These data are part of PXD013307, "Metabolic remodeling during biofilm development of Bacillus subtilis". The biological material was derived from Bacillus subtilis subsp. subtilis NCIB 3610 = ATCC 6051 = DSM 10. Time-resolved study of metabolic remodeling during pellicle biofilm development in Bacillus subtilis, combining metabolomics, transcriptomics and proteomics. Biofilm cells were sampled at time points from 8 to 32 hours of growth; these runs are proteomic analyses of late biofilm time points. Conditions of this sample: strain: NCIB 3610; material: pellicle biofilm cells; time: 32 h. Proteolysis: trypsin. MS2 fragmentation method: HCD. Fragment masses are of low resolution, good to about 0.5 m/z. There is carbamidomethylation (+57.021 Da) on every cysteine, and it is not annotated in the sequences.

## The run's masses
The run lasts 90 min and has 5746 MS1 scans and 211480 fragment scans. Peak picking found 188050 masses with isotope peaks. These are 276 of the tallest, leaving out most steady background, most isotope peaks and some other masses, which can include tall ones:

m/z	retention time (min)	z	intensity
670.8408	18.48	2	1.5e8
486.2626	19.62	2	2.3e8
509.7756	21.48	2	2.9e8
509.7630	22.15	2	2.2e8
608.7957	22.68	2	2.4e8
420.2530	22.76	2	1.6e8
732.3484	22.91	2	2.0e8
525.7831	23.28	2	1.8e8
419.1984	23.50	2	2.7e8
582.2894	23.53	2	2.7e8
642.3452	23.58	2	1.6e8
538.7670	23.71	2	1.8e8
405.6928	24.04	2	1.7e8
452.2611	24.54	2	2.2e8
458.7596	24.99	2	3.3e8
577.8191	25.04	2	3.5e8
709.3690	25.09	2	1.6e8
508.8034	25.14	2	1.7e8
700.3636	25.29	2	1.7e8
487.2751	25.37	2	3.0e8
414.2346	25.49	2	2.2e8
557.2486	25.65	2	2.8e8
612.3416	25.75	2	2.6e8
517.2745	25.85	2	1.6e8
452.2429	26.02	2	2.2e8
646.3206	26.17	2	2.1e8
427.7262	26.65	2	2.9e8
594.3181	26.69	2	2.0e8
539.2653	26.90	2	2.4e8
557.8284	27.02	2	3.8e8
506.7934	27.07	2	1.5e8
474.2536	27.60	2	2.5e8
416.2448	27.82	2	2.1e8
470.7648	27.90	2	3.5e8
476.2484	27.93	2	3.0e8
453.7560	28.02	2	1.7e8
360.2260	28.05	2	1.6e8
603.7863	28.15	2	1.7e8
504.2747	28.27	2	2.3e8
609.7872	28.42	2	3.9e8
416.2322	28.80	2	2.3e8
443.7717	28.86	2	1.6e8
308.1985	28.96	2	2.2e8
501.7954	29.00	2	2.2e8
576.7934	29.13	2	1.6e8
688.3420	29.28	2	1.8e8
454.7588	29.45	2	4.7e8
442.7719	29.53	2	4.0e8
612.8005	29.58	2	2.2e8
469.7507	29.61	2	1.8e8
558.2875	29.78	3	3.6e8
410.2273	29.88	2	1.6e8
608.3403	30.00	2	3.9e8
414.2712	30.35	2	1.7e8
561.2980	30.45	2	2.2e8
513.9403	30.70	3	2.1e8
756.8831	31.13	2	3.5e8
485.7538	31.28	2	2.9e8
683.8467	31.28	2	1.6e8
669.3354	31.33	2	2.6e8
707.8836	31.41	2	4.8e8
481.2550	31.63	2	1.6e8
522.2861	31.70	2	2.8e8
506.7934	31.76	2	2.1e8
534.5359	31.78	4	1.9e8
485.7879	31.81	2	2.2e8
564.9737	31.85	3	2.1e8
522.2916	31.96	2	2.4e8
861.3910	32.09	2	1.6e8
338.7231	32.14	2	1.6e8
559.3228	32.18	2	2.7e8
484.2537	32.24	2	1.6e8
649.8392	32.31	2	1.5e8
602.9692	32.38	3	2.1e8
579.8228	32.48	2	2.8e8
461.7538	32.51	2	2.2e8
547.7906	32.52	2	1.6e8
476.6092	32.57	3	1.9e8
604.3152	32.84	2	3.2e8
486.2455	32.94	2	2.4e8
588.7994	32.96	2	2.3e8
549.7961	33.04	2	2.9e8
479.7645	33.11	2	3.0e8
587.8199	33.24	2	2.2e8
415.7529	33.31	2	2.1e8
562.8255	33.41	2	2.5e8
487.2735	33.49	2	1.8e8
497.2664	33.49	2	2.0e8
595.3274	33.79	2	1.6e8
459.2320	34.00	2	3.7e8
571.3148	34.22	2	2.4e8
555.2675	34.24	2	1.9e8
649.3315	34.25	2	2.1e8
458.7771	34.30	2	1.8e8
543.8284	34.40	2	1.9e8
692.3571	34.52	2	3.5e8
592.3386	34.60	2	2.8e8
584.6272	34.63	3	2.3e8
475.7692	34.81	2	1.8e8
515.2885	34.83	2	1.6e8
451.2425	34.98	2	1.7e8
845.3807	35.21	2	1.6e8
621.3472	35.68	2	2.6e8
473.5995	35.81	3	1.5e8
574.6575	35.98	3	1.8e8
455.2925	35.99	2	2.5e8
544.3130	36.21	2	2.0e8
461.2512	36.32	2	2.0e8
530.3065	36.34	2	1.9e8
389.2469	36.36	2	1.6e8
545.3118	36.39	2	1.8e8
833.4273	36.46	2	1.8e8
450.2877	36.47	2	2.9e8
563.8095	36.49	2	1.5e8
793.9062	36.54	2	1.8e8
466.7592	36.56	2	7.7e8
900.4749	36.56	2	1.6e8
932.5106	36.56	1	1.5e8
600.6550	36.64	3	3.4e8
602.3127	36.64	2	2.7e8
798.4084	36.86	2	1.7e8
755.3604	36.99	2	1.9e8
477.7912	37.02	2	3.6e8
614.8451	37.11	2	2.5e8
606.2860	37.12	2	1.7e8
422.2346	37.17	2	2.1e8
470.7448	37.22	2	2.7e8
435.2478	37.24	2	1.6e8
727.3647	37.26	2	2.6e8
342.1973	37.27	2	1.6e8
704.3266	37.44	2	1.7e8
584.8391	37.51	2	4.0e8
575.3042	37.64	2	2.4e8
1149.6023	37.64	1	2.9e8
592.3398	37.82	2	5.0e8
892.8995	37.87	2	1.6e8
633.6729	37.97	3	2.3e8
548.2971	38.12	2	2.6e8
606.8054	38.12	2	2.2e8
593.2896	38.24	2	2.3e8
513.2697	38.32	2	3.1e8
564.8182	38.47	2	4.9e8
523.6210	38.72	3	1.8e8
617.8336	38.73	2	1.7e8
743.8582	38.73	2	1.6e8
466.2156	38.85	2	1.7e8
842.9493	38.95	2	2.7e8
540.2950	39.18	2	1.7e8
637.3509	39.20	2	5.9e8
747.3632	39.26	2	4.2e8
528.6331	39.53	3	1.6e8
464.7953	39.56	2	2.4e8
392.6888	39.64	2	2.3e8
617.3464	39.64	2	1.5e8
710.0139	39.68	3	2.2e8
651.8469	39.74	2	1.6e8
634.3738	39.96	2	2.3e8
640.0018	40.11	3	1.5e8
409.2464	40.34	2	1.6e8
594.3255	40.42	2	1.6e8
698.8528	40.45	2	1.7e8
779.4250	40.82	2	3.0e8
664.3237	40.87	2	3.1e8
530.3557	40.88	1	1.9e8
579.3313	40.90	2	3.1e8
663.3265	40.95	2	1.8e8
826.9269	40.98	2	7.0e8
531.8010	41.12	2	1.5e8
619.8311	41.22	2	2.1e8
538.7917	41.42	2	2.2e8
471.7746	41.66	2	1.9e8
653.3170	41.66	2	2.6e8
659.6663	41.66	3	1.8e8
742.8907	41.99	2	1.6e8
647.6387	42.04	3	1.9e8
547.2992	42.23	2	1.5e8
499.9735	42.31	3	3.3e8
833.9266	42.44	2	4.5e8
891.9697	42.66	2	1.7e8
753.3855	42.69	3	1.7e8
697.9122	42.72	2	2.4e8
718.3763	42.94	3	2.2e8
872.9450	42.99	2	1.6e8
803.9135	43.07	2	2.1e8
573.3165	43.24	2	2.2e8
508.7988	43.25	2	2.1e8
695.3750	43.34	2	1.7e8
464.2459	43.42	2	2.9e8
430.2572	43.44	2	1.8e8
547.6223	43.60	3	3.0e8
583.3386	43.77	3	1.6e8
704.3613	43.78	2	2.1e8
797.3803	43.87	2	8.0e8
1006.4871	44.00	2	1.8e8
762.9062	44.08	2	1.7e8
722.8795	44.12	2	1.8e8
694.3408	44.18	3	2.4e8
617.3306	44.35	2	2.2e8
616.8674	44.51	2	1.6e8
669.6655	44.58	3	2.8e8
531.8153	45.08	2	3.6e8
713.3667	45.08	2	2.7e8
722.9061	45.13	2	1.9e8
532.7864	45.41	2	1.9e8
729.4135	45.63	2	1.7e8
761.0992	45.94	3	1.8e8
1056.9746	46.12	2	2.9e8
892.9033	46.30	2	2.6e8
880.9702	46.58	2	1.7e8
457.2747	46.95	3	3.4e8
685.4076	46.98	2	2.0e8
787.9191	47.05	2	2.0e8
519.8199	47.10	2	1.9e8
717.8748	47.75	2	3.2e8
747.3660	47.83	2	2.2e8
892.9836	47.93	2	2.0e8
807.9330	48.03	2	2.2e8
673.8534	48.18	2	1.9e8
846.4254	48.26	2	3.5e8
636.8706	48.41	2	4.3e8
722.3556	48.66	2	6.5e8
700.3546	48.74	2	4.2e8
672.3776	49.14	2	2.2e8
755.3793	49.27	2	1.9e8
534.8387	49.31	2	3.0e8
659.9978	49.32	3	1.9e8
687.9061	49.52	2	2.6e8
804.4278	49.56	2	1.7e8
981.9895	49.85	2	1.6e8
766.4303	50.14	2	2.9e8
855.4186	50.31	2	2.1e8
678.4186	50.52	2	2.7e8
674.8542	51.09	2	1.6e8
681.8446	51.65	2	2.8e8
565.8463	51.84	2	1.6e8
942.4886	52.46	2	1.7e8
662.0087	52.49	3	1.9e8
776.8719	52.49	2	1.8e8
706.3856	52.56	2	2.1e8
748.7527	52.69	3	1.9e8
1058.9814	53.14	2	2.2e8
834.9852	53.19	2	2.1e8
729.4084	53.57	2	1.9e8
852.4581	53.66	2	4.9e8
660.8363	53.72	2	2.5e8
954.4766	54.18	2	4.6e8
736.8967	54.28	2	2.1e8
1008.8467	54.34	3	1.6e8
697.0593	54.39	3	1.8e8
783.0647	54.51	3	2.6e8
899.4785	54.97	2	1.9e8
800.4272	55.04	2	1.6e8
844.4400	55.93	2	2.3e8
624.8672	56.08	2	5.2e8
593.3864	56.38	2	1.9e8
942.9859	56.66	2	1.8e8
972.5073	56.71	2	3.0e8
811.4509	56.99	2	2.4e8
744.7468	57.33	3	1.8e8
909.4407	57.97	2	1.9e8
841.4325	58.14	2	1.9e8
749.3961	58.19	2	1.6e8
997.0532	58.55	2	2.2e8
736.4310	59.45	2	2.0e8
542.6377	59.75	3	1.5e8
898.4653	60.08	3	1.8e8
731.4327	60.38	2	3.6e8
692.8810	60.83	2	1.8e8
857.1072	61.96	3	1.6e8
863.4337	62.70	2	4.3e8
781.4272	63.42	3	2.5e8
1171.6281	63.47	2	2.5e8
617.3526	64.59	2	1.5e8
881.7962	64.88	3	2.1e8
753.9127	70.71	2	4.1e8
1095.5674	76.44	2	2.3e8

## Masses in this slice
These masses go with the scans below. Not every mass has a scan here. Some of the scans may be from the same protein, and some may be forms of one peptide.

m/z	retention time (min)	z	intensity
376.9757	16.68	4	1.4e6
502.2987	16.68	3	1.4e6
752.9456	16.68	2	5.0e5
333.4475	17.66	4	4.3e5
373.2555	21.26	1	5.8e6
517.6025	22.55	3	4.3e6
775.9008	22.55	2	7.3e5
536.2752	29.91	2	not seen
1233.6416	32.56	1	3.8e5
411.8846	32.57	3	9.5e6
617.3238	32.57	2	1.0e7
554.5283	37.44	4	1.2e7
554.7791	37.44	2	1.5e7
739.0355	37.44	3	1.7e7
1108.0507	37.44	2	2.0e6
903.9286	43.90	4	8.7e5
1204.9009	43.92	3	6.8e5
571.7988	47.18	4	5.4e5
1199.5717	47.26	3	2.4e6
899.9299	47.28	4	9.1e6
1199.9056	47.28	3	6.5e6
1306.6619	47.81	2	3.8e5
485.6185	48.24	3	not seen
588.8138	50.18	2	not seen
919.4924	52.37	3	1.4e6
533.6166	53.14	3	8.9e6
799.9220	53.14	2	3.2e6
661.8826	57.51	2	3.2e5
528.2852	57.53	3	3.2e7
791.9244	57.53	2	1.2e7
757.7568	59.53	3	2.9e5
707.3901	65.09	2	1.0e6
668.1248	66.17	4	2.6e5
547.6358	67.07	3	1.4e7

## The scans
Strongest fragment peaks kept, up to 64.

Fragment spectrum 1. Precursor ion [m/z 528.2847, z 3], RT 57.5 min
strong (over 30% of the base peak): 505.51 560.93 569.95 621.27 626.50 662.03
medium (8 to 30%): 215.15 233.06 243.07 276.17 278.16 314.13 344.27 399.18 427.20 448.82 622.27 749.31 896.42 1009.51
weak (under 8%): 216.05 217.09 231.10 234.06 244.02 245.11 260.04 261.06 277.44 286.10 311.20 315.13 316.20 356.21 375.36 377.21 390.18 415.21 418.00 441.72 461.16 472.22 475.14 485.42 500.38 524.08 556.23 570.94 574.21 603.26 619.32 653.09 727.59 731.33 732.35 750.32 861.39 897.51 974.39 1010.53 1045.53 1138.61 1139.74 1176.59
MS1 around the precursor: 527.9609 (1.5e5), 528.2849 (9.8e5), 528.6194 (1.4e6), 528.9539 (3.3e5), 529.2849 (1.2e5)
Hits:
  EMALELFKPFVMK (0.99)
Source protein: DNA-directed RNA polymerase subunit beta' (rpoC, P37871)
Annotated peaks: 278.16: y2 | 377.21: y3 | 621.27: y5 | 311.20: y5++ | 749.31: y6 | 375.36: y6++ | 896.42: y7 | 448.82: y7++ | 1009.51: y8 | 505.51: y8++ | 1138.61: y9 | 569.95: y9++ | 626.50: y10++ | 662.03: y11++ | 574.21: b5 | 344.27: b6++ | 260.04: y2-H2O | 603.26: y5-H2O | 732.35: y6-NH3 | 560.93: y9-H2O++ | 243.07: b2-H2O | 314.13: b3-H2O | 427.20: b4-H2O | 556.23: b5-H2O | 233.06: a2 | 622.27: y5 M+1 | 750.32: y6 M+1 | 897.51: y7 M+1 | 1010.53: y8 M+1 | 1139.74: y9 M+1

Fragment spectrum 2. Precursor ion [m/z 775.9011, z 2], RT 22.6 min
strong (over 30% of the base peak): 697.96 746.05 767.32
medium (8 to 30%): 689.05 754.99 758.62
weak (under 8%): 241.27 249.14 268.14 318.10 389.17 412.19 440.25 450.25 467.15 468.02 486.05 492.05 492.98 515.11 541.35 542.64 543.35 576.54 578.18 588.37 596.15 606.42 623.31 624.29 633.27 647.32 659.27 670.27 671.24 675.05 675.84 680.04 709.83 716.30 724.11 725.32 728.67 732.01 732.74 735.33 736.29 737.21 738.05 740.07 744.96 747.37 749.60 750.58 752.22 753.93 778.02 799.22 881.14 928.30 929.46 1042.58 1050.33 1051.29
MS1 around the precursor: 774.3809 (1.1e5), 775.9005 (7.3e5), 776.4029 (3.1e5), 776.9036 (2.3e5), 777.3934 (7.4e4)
Hits:
  RGLITEEERYER (0.99)
Source protein: DNA-directed RNA polymerase subunit beta' (rpoC, P37871)
Annotated peaks: 467.15: y3 | 623.31: y4 | 881.14: y6 | 697.96: y11++ | 541.35: b5 | 670.27: b6 | 799.22: b7 | 928.30: b8 | 689.05: b11++ or y11-H2O++ | 468.02: y3 M+1 | 624.29: y4 M+1 | 671.24: b6 M+1

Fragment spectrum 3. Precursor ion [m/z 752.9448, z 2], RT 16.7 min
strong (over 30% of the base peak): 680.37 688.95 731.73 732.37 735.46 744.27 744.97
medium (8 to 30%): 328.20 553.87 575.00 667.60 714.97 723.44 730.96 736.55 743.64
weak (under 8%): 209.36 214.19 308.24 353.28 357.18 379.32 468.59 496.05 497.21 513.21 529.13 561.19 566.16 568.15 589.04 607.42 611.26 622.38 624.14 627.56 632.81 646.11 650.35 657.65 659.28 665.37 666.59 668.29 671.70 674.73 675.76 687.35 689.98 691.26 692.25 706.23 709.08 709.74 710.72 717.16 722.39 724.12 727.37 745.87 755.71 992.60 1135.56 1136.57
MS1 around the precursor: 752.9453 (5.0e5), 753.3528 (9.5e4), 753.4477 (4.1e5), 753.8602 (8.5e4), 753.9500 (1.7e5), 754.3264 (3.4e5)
Hits:
  RGRPVTGPGNRPLK (0.99)
Source protein: DNA-directed RNA polymerase subunit beta' (rpoC, P37871)
Annotated peaks: 357.18: y3 | 513.21: y4 | 1135.56: y11 | 214.19: b2 | 566.16: b5 | 667.60: b6 | 992.60: b10 | 575.00: b11++ | 680.37: b13++ | 353.28: b3-NH3 | 650.35: b6-NH3 | 706.23: b7-H2O | 744.27: prec-H2O++

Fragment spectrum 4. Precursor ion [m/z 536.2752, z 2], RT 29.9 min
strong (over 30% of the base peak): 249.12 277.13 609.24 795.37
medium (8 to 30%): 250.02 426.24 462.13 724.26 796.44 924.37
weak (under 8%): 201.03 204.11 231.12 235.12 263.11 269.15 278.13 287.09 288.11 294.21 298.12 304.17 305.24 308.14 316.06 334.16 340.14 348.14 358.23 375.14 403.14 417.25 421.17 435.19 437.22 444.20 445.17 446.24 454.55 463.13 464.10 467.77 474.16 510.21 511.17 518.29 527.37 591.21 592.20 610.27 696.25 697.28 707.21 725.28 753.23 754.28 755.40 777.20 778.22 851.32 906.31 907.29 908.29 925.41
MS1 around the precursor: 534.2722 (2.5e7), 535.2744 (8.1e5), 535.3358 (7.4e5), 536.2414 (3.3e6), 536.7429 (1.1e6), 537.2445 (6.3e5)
Hits:
  AYLDKYGNK (0.70)
  other (0.30)
Source protein: DNA-directed RNA polymerase subunit beta' (rpoC, P37871), if the peptide is right
Annotated peaks: 609.24: y5 | 724.26: y6 | 235.12: b2 | 348.14: b3 | 754.28: b6 | 592.20: y5-NH3 | 445.17: b4-H2O | 908.29: b8-NH3 | 527.37: prec-H2O++ | 446.24: b4-H2O M+1 | 610.27: y5 M+1 | 725.28: y6 M+1 | 755.40: b6 M+1

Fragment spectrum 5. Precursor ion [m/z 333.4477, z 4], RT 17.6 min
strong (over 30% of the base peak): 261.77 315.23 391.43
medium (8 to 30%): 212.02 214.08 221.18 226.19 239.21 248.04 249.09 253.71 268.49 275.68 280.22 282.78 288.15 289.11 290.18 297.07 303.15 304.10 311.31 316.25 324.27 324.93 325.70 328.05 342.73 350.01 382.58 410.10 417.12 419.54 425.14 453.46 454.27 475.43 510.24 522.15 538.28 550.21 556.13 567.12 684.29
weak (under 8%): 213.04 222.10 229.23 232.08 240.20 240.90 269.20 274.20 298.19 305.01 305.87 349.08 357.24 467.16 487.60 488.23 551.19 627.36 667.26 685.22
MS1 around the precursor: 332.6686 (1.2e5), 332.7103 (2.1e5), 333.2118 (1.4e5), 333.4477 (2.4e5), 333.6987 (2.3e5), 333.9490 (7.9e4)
Hits:
  GRPVT[Dehydrated]GPGNRPLK (0.90)
Source protein: DNA-directed RNA polymerase subunit beta' (rpoC, P37871)
Annotated peaks: 357.24: y3 | 627.36: y5 | 684.29: y6 | 342.73: y6++ | 391.43: y7++ | 214.08: b2 | 550.21: b6 | 275.68: b6++ | 324.27: b7++ | 315.23: b7-H2O++ | 551.19: b6 M+1 | 685.22: y6 M+1

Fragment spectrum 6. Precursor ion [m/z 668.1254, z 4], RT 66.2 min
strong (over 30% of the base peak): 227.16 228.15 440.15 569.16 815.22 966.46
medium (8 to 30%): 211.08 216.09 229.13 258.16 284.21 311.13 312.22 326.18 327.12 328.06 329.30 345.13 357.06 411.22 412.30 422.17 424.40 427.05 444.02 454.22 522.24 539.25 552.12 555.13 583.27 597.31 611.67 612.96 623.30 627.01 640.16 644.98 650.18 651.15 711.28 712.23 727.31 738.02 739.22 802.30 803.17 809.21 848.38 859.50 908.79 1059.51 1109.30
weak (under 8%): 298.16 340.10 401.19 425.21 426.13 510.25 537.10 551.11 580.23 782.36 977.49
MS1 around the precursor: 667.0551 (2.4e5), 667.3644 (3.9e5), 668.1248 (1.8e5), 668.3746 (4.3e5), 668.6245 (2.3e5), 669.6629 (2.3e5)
Hits:
  VQPEVWDVLESVIK[Butyryl]EHPVLLNR (0.85)
  other (0.15)
Source protein: DNA-directed RNA polymerase subunit beta' (rpoC, P37871)
Annotated peaks: 258.16: y4++ | 848.38: y7 | 977.49: y8 | 738.02: y12++ | 859.50: y14++ | 908.79: y15++ | 966.46: y16++ | 1059.51: y17++ | 815.22: y20+++ | 454.22: b4 | 597.31: y5-NH3 | 211.08: b2-NH3

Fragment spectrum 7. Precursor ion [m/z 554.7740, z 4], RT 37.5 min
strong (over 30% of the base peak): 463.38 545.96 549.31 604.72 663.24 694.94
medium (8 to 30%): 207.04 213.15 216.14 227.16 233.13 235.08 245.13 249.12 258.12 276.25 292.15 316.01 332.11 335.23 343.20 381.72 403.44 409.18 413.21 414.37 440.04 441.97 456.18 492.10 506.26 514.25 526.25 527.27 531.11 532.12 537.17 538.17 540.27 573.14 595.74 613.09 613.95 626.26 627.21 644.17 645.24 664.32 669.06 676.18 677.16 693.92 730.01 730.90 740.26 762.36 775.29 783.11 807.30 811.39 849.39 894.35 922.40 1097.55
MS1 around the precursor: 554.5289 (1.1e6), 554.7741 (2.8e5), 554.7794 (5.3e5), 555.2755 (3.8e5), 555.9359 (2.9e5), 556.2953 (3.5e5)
Hits:
  NTDEALLAYQN[Deamidated]GYVHLHTR (0.95)
Source protein: DNA-directed RNA polymerase subunit beta' (rpoC, P37871)
Annotated peaks: 276.25: y2 | 413.21: y3 | 526.25: y4 | 663.24: y5 | 762.36: y6 | 463.38: y7++ | 1097.55: y9 | 549.31: y9++ | 613.09: y10++ | 694.94: y11++ | 216.14: b2 | 531.11: b5 | 644.17: b6 | 258.12: y2-H2O | 626.26: b6-H2O | 627.21: b6-NH3 | 740.26: b7-NH3 | 645.24: b6 M+1 | 664.32: y5 M+1

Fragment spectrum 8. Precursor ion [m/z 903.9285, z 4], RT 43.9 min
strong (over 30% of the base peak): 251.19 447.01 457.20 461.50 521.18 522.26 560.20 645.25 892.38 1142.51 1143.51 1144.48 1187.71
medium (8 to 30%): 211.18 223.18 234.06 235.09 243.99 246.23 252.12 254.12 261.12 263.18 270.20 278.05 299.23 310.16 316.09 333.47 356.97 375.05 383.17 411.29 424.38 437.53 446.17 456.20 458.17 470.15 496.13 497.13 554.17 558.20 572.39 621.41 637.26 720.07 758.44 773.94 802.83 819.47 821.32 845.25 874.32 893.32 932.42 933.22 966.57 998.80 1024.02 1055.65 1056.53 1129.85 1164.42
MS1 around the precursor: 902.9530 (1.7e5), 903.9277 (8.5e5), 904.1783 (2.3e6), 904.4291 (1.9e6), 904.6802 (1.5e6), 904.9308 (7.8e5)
Hits:
  LHPLVCTAYNADFDGDQM[Oxidation]AVHVPLSAEAQAEAR (0.99)
Source protein: DNA-directed RNA polymerase subunit beta' (rpoC, P37871)
Annotated peaks: 246.23: y2 | 375.05: y3 | 446.17: y4 | 645.25: y6 | 845.25: y8 | 932.42: y9 | 1142.51: y11 | 251.19: b2 | 560.20: b5 | 821.32: b7 | 411.29: b7++ | 892.38: b8 | 447.01: b8++ | 1024.02: b18-H2O++ | 223.18: a2 | 893.32: b8 M+1 | 1143.51: y11 M+1

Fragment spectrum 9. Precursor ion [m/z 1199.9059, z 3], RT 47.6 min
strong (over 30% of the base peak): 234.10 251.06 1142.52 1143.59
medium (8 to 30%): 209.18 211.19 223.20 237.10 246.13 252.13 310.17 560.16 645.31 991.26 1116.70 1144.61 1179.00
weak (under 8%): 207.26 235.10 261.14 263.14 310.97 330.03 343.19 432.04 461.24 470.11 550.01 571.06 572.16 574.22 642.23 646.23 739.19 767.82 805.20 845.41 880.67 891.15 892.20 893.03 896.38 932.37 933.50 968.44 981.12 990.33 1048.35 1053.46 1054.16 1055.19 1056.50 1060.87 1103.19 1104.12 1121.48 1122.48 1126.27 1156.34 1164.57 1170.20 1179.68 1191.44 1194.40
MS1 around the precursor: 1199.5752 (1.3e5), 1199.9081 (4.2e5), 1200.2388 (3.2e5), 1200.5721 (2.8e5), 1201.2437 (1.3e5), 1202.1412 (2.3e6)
Hits:
  LHPLVCTAYNADFDGDQMAVHVPLSAEAQAEAR as its M+1 isotope (0.85)
  other (0.15)
Source protein: DNA-directed RNA polymerase subunit beta' (rpoC, P37871)
Annotated peaks: 246.13: y2 | 574.22: y5 | 645.31: y6 | 845.41: y8 | 932.37: y9 | 1142.52: y11 | 1121.48: y21++ | 251.06: b2 | 461.24: b4 | 234.10: b2-NH3 | 223.20: a2 | 1179.00: y22++ or b21++ | 646.23: y6 M+1 | 1143.59: y11 M+1

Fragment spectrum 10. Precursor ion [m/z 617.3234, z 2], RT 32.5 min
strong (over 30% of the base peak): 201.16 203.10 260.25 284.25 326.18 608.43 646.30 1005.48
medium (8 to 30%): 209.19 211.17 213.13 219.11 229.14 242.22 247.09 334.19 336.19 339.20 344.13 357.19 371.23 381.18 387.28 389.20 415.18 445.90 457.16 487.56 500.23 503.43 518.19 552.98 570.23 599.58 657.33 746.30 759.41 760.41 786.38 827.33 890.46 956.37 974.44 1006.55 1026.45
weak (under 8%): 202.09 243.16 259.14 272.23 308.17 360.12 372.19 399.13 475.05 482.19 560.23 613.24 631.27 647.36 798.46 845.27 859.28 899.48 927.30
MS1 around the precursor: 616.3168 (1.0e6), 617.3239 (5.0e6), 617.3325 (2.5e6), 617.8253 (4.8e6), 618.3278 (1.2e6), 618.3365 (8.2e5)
Hits:
  EVDMLKEELK (0.99)
Source protein: DNA-directed RNA polymerase subunit beta' (rpoC, P37871)
Annotated peaks: 260.25: y2 | 389.20: y3 | 518.19: y4 | 646.30: y5 | 759.41: y6 | 890.46: y7 | 445.90: y7++ | 1005.48: y8 | 503.43: y8++ | 552.98: y9++ | 229.14: b2 | 344.13: b3 | 475.05: b4 | 845.27: b7 | 974.44: b8 | 242.22: y2-H2O | 500.23: y4-H2O | 326.18: b3-H2O | 457.16: b4-H2O | 570.23: b5-H2O | 827.33: b7-H2O | 956.37: b8-H2O | 201.16: a2 | 560.23: a5 | 371.23: y3-H2O or y6-H2O++ | 608.43: prec-H2O++ | 647.36: y5 M+1 | 760.41: y6 M+1 | 1006.55: y8 M+1

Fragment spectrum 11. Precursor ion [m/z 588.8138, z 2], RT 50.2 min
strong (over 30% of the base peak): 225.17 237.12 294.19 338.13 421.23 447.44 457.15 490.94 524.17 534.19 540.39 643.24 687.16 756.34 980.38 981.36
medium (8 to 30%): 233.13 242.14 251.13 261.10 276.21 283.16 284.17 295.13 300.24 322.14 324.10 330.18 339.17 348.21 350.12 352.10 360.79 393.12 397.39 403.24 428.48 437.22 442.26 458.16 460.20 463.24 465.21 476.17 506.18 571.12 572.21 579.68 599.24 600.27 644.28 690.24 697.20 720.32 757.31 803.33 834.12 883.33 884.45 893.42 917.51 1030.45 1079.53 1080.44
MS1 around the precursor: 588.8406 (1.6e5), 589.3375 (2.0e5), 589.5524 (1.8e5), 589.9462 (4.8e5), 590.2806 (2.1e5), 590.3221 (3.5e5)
Hits:
  PVSHIWYFK (0.99)
Source protein: DNA-directed RNA polymerase subunit beta' (rpoC, P37871)
Annotated peaks: 294.19: y2 | 457.15: y3 | 643.24: y4 | 322.14: y4++ | 756.34: y5 | 893.42: y6 | 447.44: y6++ | 980.38: y7 | 490.94: y7++ | 1079.53: y8 | 540.39: y8++ | 284.17: b3 | 421.23: b4 | 534.19: b5 | 720.32: b6 | 883.33: b7 | 1030.45: b8 | 276.21: y2-H2O | 403.24: b4-H2O | 579.68: prec-H2O++ | 458.16: y3 M+1 | 644.28: y4 M+1 | 757.31: y5 M+1 | 884.45: b7 M+1 | 981.36: y7 M+1 | 1080.44: y8 M+1

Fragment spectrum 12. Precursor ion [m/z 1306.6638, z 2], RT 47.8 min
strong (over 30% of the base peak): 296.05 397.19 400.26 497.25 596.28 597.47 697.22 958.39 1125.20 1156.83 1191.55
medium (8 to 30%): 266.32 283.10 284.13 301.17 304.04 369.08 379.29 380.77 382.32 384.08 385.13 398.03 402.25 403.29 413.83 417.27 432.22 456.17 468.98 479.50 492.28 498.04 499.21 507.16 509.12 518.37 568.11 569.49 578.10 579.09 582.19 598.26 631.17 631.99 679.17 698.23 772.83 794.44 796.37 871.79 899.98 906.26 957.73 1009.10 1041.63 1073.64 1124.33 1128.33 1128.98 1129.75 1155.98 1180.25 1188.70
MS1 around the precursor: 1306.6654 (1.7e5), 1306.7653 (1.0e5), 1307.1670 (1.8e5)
Hits:
  DGKPVVTPSQDM[Oxidation]VLGNYYLTLER as its M+1 isotope (0.95)
Source protein: DNA-directed RNA polymerase subunit beta' (rpoC, P37871)
Annotated peaks: 304.04: y2 | 417.27: y3 | 518.37: y4 | 631.17: y5 | 958.39: y16++ | 301.17: b3 | 497.25: b5 | 596.28: b6 | 697.22: b7 | 1124.33: b11 | 283.10: b3-H2O | 794.44: y6 or b8 | 597.47: b6 M+1 | 698.23: b7 M+1

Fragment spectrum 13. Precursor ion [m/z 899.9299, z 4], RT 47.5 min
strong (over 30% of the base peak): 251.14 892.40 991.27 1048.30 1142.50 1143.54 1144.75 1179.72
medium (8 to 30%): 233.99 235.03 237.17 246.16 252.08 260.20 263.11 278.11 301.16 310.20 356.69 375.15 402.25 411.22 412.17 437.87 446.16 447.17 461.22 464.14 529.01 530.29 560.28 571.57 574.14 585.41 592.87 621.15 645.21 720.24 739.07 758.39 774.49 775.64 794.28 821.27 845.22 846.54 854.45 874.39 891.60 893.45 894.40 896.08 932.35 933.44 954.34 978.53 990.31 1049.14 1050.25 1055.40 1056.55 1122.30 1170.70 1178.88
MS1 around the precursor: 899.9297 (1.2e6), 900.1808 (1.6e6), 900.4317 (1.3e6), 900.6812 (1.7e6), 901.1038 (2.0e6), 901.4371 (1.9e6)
Relative to scan 8, the neutral mass is about 15.99 Da lighter. The peaks in common include scan 8's b8, y2, y3, y4, y6, y8, y9 and y11.
Hits:
  LHPLVCTAYNADFDGDQMAVHVPLSAEAQAEAR (0.99)
Source protein: DNA-directed RNA polymerase subunit beta' (rpoC, P37871)
Annotated peaks: 246.16: y2 | 375.15: y3 | 446.16: y4 | 574.14: y5 | 645.21: y6 | 845.22: y8 | 932.35: y9 | 1142.50: y11 | 1048.30: y20++ | 251.14: b2 | 461.22: b4 | 560.28: b5 | 720.24: b6 | 411.22: b7++ | 892.40: b8 | 1055.40: b9 | 585.41: b10++ | 874.39: b8-H2O | 1178.88: y22++ or b21++ | 893.45: b8 M+1 | 1143.54: y11 M+1

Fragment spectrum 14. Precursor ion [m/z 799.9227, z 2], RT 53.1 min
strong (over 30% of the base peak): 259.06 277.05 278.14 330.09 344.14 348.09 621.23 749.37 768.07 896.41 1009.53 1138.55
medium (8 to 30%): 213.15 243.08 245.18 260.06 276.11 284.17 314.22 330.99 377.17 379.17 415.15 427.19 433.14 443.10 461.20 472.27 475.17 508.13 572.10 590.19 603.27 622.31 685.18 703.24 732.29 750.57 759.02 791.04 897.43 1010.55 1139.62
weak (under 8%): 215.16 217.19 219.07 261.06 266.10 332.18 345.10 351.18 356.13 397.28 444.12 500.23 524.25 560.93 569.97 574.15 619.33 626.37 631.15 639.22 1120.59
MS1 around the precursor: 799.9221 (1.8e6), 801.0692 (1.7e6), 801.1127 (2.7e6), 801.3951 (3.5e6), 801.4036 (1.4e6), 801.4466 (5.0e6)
Against scan 1, this peptide measures about 16.00 Da heavier. Recurring here: scan 1's y3, y5, y6, y7, y8, y9, y9++ and y10++. Moved by the same mass: scan 1's b5 to 590.19.
Hits:
  EM[Oxidation]ALELFKPFVMK (0.99)
Source protein: DNA-directed RNA polymerase subunit beta' (rpoC, P37871)
Annotated peaks: 278.14: y2 | 377.17: y3 | 524.25: y4 | 621.23: y5 | 749.37: y6 | 896.41: y7 | 1009.53: y8 | 1138.55: y9 | 569.97: y9++ | 626.37: y10++ | 277.05: b2 | 348.09: b3 | 461.20: b4 | 590.19: b5 | 703.24: b6 | 603.27: y5-H2O | 1120.59: y9-H2O | 560.93: y9-H2O++ | 259.06: b2-H2O | 330.09: b3-H2O | 443.10: b4-H2O | 572.10: b5-H2O | 685.18: b6-H2O | 433.14: a4 | 791.04: prec-H2O++ | 622.31: y5 M+1 | 897.43: y7 M+1 | 1010.55: y8 M+1 | 1139.62: y9 M+1

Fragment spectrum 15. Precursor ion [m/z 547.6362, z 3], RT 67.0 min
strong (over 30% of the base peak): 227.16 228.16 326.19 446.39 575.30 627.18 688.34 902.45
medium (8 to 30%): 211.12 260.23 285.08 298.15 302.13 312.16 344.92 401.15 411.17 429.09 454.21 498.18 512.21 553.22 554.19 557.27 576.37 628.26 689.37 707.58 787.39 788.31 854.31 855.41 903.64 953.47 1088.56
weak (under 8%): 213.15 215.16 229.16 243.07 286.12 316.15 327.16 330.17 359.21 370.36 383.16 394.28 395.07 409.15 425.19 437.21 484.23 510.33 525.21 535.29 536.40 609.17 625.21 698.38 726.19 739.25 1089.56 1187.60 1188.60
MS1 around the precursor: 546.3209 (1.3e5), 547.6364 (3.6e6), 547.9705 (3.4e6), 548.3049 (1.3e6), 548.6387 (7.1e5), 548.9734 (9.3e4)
Relative to scan 6, this peptide measures about 1028.59 Da lighter. The peaks in common include scan 6's b4. Moved by the same mass, divided by the ion's charge: that scan's y14++ to 344.92 (y6++ here), y15++ to 394.28 (y7++ here).
Hits:
  VQPEVWDVLESVIK (0.99)
Source protein: DNA-directed RNA polymerase subunit beta' (rpoC, P37871)
Annotated peaks: 260.23: y2 | 359.21: y3 | 446.39: y4 | 575.30: y5 | 688.34: y6 | 344.92: y6++ | 787.39: y7 | 394.28: y7++ | 902.45: y8 | 1088.56: y9 | 1187.60: y10 | 707.58: y12++ | 454.21: b4 | 553.22: b5 | 739.25: b6 | 854.31: b7 | 953.47: b8 | 243.07: y2-NH3 | 557.27: y5-H2O | 698.38: y12-H2O++ | 211.12: b2-NH3 | 437.21: b4-NH3 | 535.29: b5-H2O | 554.19: b5 M+1 | 576.37: y5 M+1 | 689.37: y6 M+1 | 788.31: y7 M+1 | 855.41: b7 M+1 | 903.64: y8 M+1 | 1089.56: y9 M+1 | 1188.60: y10 M+1

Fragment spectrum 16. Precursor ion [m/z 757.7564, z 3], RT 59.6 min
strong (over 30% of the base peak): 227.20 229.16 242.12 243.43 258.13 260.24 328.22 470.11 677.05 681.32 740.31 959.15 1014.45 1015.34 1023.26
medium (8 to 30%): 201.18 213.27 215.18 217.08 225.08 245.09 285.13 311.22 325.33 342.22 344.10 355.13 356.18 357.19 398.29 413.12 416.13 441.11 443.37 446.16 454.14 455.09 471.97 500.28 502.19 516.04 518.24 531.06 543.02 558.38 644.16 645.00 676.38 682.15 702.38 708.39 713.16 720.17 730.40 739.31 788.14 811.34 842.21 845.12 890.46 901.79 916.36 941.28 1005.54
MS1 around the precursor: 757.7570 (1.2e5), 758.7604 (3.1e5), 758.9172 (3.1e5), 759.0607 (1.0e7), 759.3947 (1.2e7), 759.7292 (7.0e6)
Compared with scan 10, this peptide measures about 1037.62 Da heavier. The peaks in common include scan 10's y2, y4, y7 and y8.
Hits:
  LLQDIDLVKEVDMLKEELK (0.99)
Source protein: DNA-directed RNA polymerase subunit beta' (rpoC, P37871)
Annotated peaks: 260.24: y2 | 518.24: y4 | 890.46: y7 | 1005.54: y8 | 681.32: y11++ | 845.12: y14++ | 901.79: y15++ | 959.15: y16++ | 1023.26: y17++ | 227.20: b2 | 355.13: b3 | 470.11: b4 | 811.34: b7 | 242.12: y2-H2O | 500.28: y4-H2O

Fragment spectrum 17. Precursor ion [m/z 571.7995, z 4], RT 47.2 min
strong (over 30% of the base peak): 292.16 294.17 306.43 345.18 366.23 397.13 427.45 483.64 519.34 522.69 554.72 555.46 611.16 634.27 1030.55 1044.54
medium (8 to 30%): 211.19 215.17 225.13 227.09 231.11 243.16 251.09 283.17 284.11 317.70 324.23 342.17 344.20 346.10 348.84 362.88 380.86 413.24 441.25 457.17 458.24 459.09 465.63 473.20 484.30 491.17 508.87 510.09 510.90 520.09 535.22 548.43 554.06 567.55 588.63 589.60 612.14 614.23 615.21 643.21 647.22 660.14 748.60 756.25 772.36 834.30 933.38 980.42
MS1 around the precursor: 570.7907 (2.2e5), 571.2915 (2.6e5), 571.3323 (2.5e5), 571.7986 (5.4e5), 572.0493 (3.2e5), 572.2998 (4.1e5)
Compared with scan 11, the neutral mass is about 1107.56 Da heavier. Shared peaks include that scan's y2, y3, y4, y5 and y7.
Hits:
  ERMGHIELAAPVSHIWYFK (0.99)
Source protein: DNA-directed RNA polymerase subunit beta' (rpoC, P37871)
Annotated peaks: 294.17: y2 | 457.17: y3 | 643.21: y4 | 756.25: y5 | 980.42: y7 | 588.63: y9++ | 660.14: y11++ | 611.16: b5 | 306.43: b5++ | 362.88: b6++ | 427.45: b7++ | 483.64: b8++ | 519.34: b9++ | 554.72: b10++ | 567.55: prec-H2O++++ | 612.14: b5 M+1

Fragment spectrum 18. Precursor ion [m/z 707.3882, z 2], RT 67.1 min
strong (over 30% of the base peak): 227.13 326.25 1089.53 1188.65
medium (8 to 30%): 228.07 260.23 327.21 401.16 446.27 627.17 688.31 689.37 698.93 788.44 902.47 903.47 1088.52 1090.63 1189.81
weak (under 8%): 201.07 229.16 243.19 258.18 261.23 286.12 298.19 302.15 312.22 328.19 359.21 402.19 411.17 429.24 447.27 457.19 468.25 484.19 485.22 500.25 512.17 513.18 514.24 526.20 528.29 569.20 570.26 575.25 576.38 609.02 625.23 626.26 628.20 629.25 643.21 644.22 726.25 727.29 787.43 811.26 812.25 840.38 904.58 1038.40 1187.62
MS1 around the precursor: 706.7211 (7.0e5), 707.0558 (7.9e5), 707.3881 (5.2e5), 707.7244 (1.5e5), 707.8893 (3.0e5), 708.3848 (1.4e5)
Relative to scan 15, the neutral mass is about 227.12 Da lighter. Recurring here: that scan's y3, y4, y5, y6, y7, y8, y9 and y10. Moved by the same mass: that scan's b4 to 227.13 (b2 here), b5 to 326.25 (b3 here), b6 to 512.17 (b4 here), b7 to 627.17 (b5 here), b8 to 726.25 (b6 here).
Hits:
  PEVWDVLESVIK (0.99)
Source protein: DNA-directed RNA polymerase subunit beta' (rpoC, P37871)
Annotated peaks: 260.23: y2 | 359.21: y3 | 446.27: y4 | 575.25: y5 | 688.31: y6 | 787.43: y7 | 902.47: y8 | 1088.52: y9 | 1187.62: y10 | 227.13: b2 | 326.25: b3 | 512.17: b4 | 627.17: b5 | 726.25: b6 | 243.19: y2-NH3 | 429.24: y4-NH3 | 298.19: a3 | 484.19: a4

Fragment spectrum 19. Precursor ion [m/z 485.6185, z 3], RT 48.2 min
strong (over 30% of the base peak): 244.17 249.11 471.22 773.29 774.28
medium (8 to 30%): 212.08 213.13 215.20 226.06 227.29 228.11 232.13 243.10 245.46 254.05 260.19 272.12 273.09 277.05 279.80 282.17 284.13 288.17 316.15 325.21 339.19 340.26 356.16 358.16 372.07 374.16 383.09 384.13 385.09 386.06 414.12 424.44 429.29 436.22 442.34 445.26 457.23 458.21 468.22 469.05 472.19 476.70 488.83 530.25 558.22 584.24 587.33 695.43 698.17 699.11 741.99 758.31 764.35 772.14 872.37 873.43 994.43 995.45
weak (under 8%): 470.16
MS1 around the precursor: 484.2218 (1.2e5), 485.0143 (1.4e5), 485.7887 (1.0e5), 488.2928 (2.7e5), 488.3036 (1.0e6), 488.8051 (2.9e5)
Hits:
  ILM[Oxidation]LAAQNILNPK (0.99)
Source protein: DNA-directed RNA polymerase subunit beta' (rpoC, P37871)
Annotated peaks: 244.17: y2 | 358.16: y3 | 471.22: y4 | 584.24: y5 | 374.16: b3 | 558.22: b5 | 436.22: b8++ | 226.06: y2-H2O | 356.16: b3-H2O | 530.25: a5 | 472.19: y4 M+1

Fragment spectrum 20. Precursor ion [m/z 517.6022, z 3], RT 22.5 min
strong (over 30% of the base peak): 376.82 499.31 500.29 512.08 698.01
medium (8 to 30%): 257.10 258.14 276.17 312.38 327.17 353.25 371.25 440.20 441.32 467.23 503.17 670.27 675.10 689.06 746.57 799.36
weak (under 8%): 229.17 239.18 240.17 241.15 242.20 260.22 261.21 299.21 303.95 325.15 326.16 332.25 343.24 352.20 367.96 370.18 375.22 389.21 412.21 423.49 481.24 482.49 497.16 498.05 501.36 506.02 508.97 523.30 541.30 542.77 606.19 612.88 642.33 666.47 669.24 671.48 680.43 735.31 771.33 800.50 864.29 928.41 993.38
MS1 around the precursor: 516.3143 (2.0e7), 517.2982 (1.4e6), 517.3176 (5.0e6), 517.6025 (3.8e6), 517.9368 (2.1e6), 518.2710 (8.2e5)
The same neutral mass as scan 2, at another charge and at about the same time. The peaks in common include that scan's b5, b6, b7, b8, y3 and y11++.
Hits:
  RGLITEEERYER (0.99)
Source protein: DNA-directed RNA polymerase subunit beta' (rpoC, P37871)
Annotated peaks: 467.23: y3 | 312.38: y4++ | 376.82: y5++ | 441.32: y6++ | 371.25: y8+++ | 612.88: y9++ | 669.24: y10++ | 698.01: y11++ | 327.17: b3 | 440.20: b4 | 541.30: b5 | 670.27: b6 | 799.36: b7 | 928.41: b8 | 542.77: b9++ | 606.19: y4-NH3 | 735.31: y5-NH3 | 993.38: y7-NH3 | 523.30: b5-H2O | 299.21: a3 | 689.06: b11++ or y11-H2O++ | 800.50: b7 M+1

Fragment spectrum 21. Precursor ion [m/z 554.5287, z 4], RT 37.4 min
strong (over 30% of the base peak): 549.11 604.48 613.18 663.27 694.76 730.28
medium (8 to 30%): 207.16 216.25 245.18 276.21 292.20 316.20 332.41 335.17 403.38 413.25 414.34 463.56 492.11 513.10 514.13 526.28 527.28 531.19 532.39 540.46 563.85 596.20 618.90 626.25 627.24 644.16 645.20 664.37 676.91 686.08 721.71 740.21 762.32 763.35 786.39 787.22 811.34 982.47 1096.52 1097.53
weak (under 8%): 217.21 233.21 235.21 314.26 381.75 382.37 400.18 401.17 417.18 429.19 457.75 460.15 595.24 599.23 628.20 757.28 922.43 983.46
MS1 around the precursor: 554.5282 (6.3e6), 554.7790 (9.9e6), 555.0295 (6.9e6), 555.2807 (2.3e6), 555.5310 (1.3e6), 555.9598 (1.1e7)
Compared with scan 7, this peptide measures about 0.98 Da lighter. Recurring here: that scan's y2, y3, y4, y5, y6, y9++, y10++ and y11++.
Hits:
  NTDEALLAYQNGYVHLHTR (0.99)
Source protein: DNA-directed RNA polymerase subunit beta' (rpoC, P37871)
Annotated peaks: 276.21: y2 | 413.25: y3 | 207.16: y3++ | 526.28: y4 | 663.27: y5 | 332.41: y5++ | 762.32: y6 | 381.75: y6++ | 982.47: y8 | 1096.52: y9 | 549.11: y9++ | 613.18: y10++ | 694.76: y11++ | 730.28: y12++ | 786.39: y13++ | 216.25: b2 | 460.15: b4 | 531.19: b5 | 644.16: b6 | 757.28: b7 | 513.10: b5-H2O | 514.13: b5-NH3 | 626.25: b6-H2O | 627.24: b6-NH3 | 811.34: b8-NH3 | 463.56: y11+++ or y7++ | 414.34: y3 M+1 | 527.28: y4 M+1 | 628.20: b6-NH3 M+1 | 645.20: b6 M+1 | 664.37: y5 M+1 | 763.35: y6 M+1 | 983.46: y8 M+1 | 1097.53: y9 M+1

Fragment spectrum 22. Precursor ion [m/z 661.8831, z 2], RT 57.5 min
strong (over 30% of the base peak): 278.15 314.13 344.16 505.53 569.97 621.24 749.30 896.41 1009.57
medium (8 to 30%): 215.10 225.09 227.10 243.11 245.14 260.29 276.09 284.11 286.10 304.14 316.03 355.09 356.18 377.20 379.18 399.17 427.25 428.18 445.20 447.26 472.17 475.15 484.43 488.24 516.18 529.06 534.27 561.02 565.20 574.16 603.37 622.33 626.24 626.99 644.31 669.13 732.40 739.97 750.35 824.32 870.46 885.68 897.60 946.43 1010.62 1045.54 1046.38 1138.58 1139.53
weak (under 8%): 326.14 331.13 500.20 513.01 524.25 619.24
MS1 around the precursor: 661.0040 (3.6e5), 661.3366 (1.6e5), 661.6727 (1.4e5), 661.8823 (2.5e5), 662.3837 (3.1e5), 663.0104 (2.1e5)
Relative to scan 1, this peptide measures about 260.08 Da lighter. The two peak together, so the shorter may have broken off the longer in the ion source. Shared peaks include scan 1's y3, y5, y6, y7, y8, y8++, y9 and y9++. Moved by the same mass: that scan's b5 to 314.13 (b3 here).
Hits:
  ALELFKPFVMK (0.99)
Source protein: DNA-directed RNA polymerase subunit beta' (rpoC, P37871)
Annotated peaks: 278.15: y2 | 377.20: y3 | 524.25: y4 | 621.24: y5 | 749.30: y6 | 896.41: y7 | 1009.57: y8 | 505.53: y8++ | 1138.58: y9 | 569.97: y9++ | 314.13: b3 | 427.25: b4 | 574.16: b5 | 946.43: b8 | 1045.54: b9 | 732.40: y6-NH3 | 286.10: a3 | 399.17: a4 | 428.18: b4 M+1 | 622.33: y5 M+1 | 750.35: y6 M+1 | 897.60: y7 M+1 | 1010.62: y8 M+1 | 1046.38: b9 M+1 | 1139.53: y9 M+1

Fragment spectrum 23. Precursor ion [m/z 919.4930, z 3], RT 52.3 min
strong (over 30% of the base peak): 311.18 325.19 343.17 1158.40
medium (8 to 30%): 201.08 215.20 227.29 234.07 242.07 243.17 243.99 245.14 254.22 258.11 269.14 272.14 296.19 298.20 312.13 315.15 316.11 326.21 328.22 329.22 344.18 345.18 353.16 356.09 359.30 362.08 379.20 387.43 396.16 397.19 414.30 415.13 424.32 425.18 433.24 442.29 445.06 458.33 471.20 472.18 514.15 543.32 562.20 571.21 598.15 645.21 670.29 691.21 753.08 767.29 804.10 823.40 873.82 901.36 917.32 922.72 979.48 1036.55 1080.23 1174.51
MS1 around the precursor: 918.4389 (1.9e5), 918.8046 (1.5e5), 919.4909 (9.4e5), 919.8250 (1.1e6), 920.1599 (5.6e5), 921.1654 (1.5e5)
Hits:
  AGITVGVSDIVVLDDKQEILEEAQSK (0.99)
Source protein: DNA-directed RNA polymerase subunit beta' (rpoC, P37871)
Annotated peaks: 234.07: y2 | 362.08: y3 | 433.24: y4 | 562.20: y5 | 691.21: y6 | 917.32: y8 | 1174.51: y10 | 767.29: y13++ | 823.40: y14++ | 922.72: y16++ | 979.48: y17++ | 1036.55: y18++ | 1080.23: y19++ | 1158.40: y21++ | 242.07: b3 | 343.17: b4 | 442.29: b5 | 670.29: b14++ | 415.13: y4-H2O | 325.19: b4-H2O | 315.15: a4 | 471.20: a6

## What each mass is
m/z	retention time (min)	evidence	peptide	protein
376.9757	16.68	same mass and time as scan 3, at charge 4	RGRPVTGPGNRPLK	rpoC
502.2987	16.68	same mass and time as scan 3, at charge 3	RGRPVTGPGNRPLK	rpoC
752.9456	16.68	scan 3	RGRPVTGPGNRPLK	rpoC
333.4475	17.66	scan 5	GRPVT[Dehydrated]GPGNRPLK	rpoC
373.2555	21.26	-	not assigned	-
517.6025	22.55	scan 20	RGLITEEERYER	rpoC
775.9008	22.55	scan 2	RGLITEEERYER	rpoC
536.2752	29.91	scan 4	AYLDKYGNK (uncertain)	rpoC, if the peptide is right
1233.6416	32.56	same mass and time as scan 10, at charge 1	EVDMLKEELK	rpoC
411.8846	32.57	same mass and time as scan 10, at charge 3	EVDMLKEELK	rpoC
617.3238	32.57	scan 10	EVDMLKEELK	rpoC
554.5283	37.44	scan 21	NTDEALLAYQNGYVHLHTR	rpoC
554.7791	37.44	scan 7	NTDEALLAYQN[Deamidated]GYVHLHTR	rpoC
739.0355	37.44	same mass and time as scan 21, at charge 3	NTDEALLAYQNGYVHLHTR	rpoC
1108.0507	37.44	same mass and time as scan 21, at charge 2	NTDEALLAYQNGYVHLHTR	rpoC
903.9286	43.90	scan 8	LHPLVCTAYNADFDGDQM[Oxidation]AVHVPLSAEAQAEAR	rpoC
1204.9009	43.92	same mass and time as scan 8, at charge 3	LHPLVCTAYNADFDGDQM[Oxidation]AVHVPLSAEAQAEAR	rpoC
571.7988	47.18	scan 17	ERMGHIELAAPVSHIWYFK	rpoC
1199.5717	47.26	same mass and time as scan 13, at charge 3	LHPLVCTAYNADFDGDQMAVHVPLSAEAQAEAR	rpoC
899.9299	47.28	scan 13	LHPLVCTAYNADFDGDQMAVHVPLSAEAQAEAR	rpoC
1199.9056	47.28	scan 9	LHPLVCTAYNADFDGDQMAVHVPLSAEAQAEAR as its M+1 isotope	rpoC
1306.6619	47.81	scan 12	DGKPVVTPSQDM[Oxidation]VLGNYYLTLER as its M+1 isotope	rpoC
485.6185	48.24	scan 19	ILM[Oxidation]LAAQNILNPK	rpoC
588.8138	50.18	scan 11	PVSHIWYFK	rpoC
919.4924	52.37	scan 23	AGITVGVSDIVVLDDKQEILEEAQSK	rpoC
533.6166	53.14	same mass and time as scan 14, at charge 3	EM[Oxidation]ALELFKPFVMK	rpoC
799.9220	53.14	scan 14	EM[Oxidation]ALELFKPFVMK	rpoC
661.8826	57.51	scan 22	ALELFKPFVMK	rpoC
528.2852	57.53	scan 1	EMALELFKPFVMK	rpoC
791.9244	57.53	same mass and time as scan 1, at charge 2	EMALELFKPFVMK	rpoC
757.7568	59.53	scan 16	LLQDIDLVKEVDMLKEELK	rpoC
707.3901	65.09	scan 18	PEVWDVLESVIK	rpoC
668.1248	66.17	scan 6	VQPEVWDVLESVIK[Butyryl]EHPVLLNR	rpoC
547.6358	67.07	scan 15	VQPEVWDVLESVIK	rpoC

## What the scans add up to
- Scans 1, 2, 3, 5, 6, 7, 8, 9, 10, 11, 12, 13, 14, 15, 16, 17, 18, 19, 20, 21, 22 and 23: 17 peptides of DNA-directed RNA polymerase subunit beta' (rpoC, P37871). These scans cover residues 90-108, 178-196, 301-314, 360-372, 393-414, 438-506, 518-536, 654-679 and 689-700 of its 1199 residues. Scan 4 may belong here too.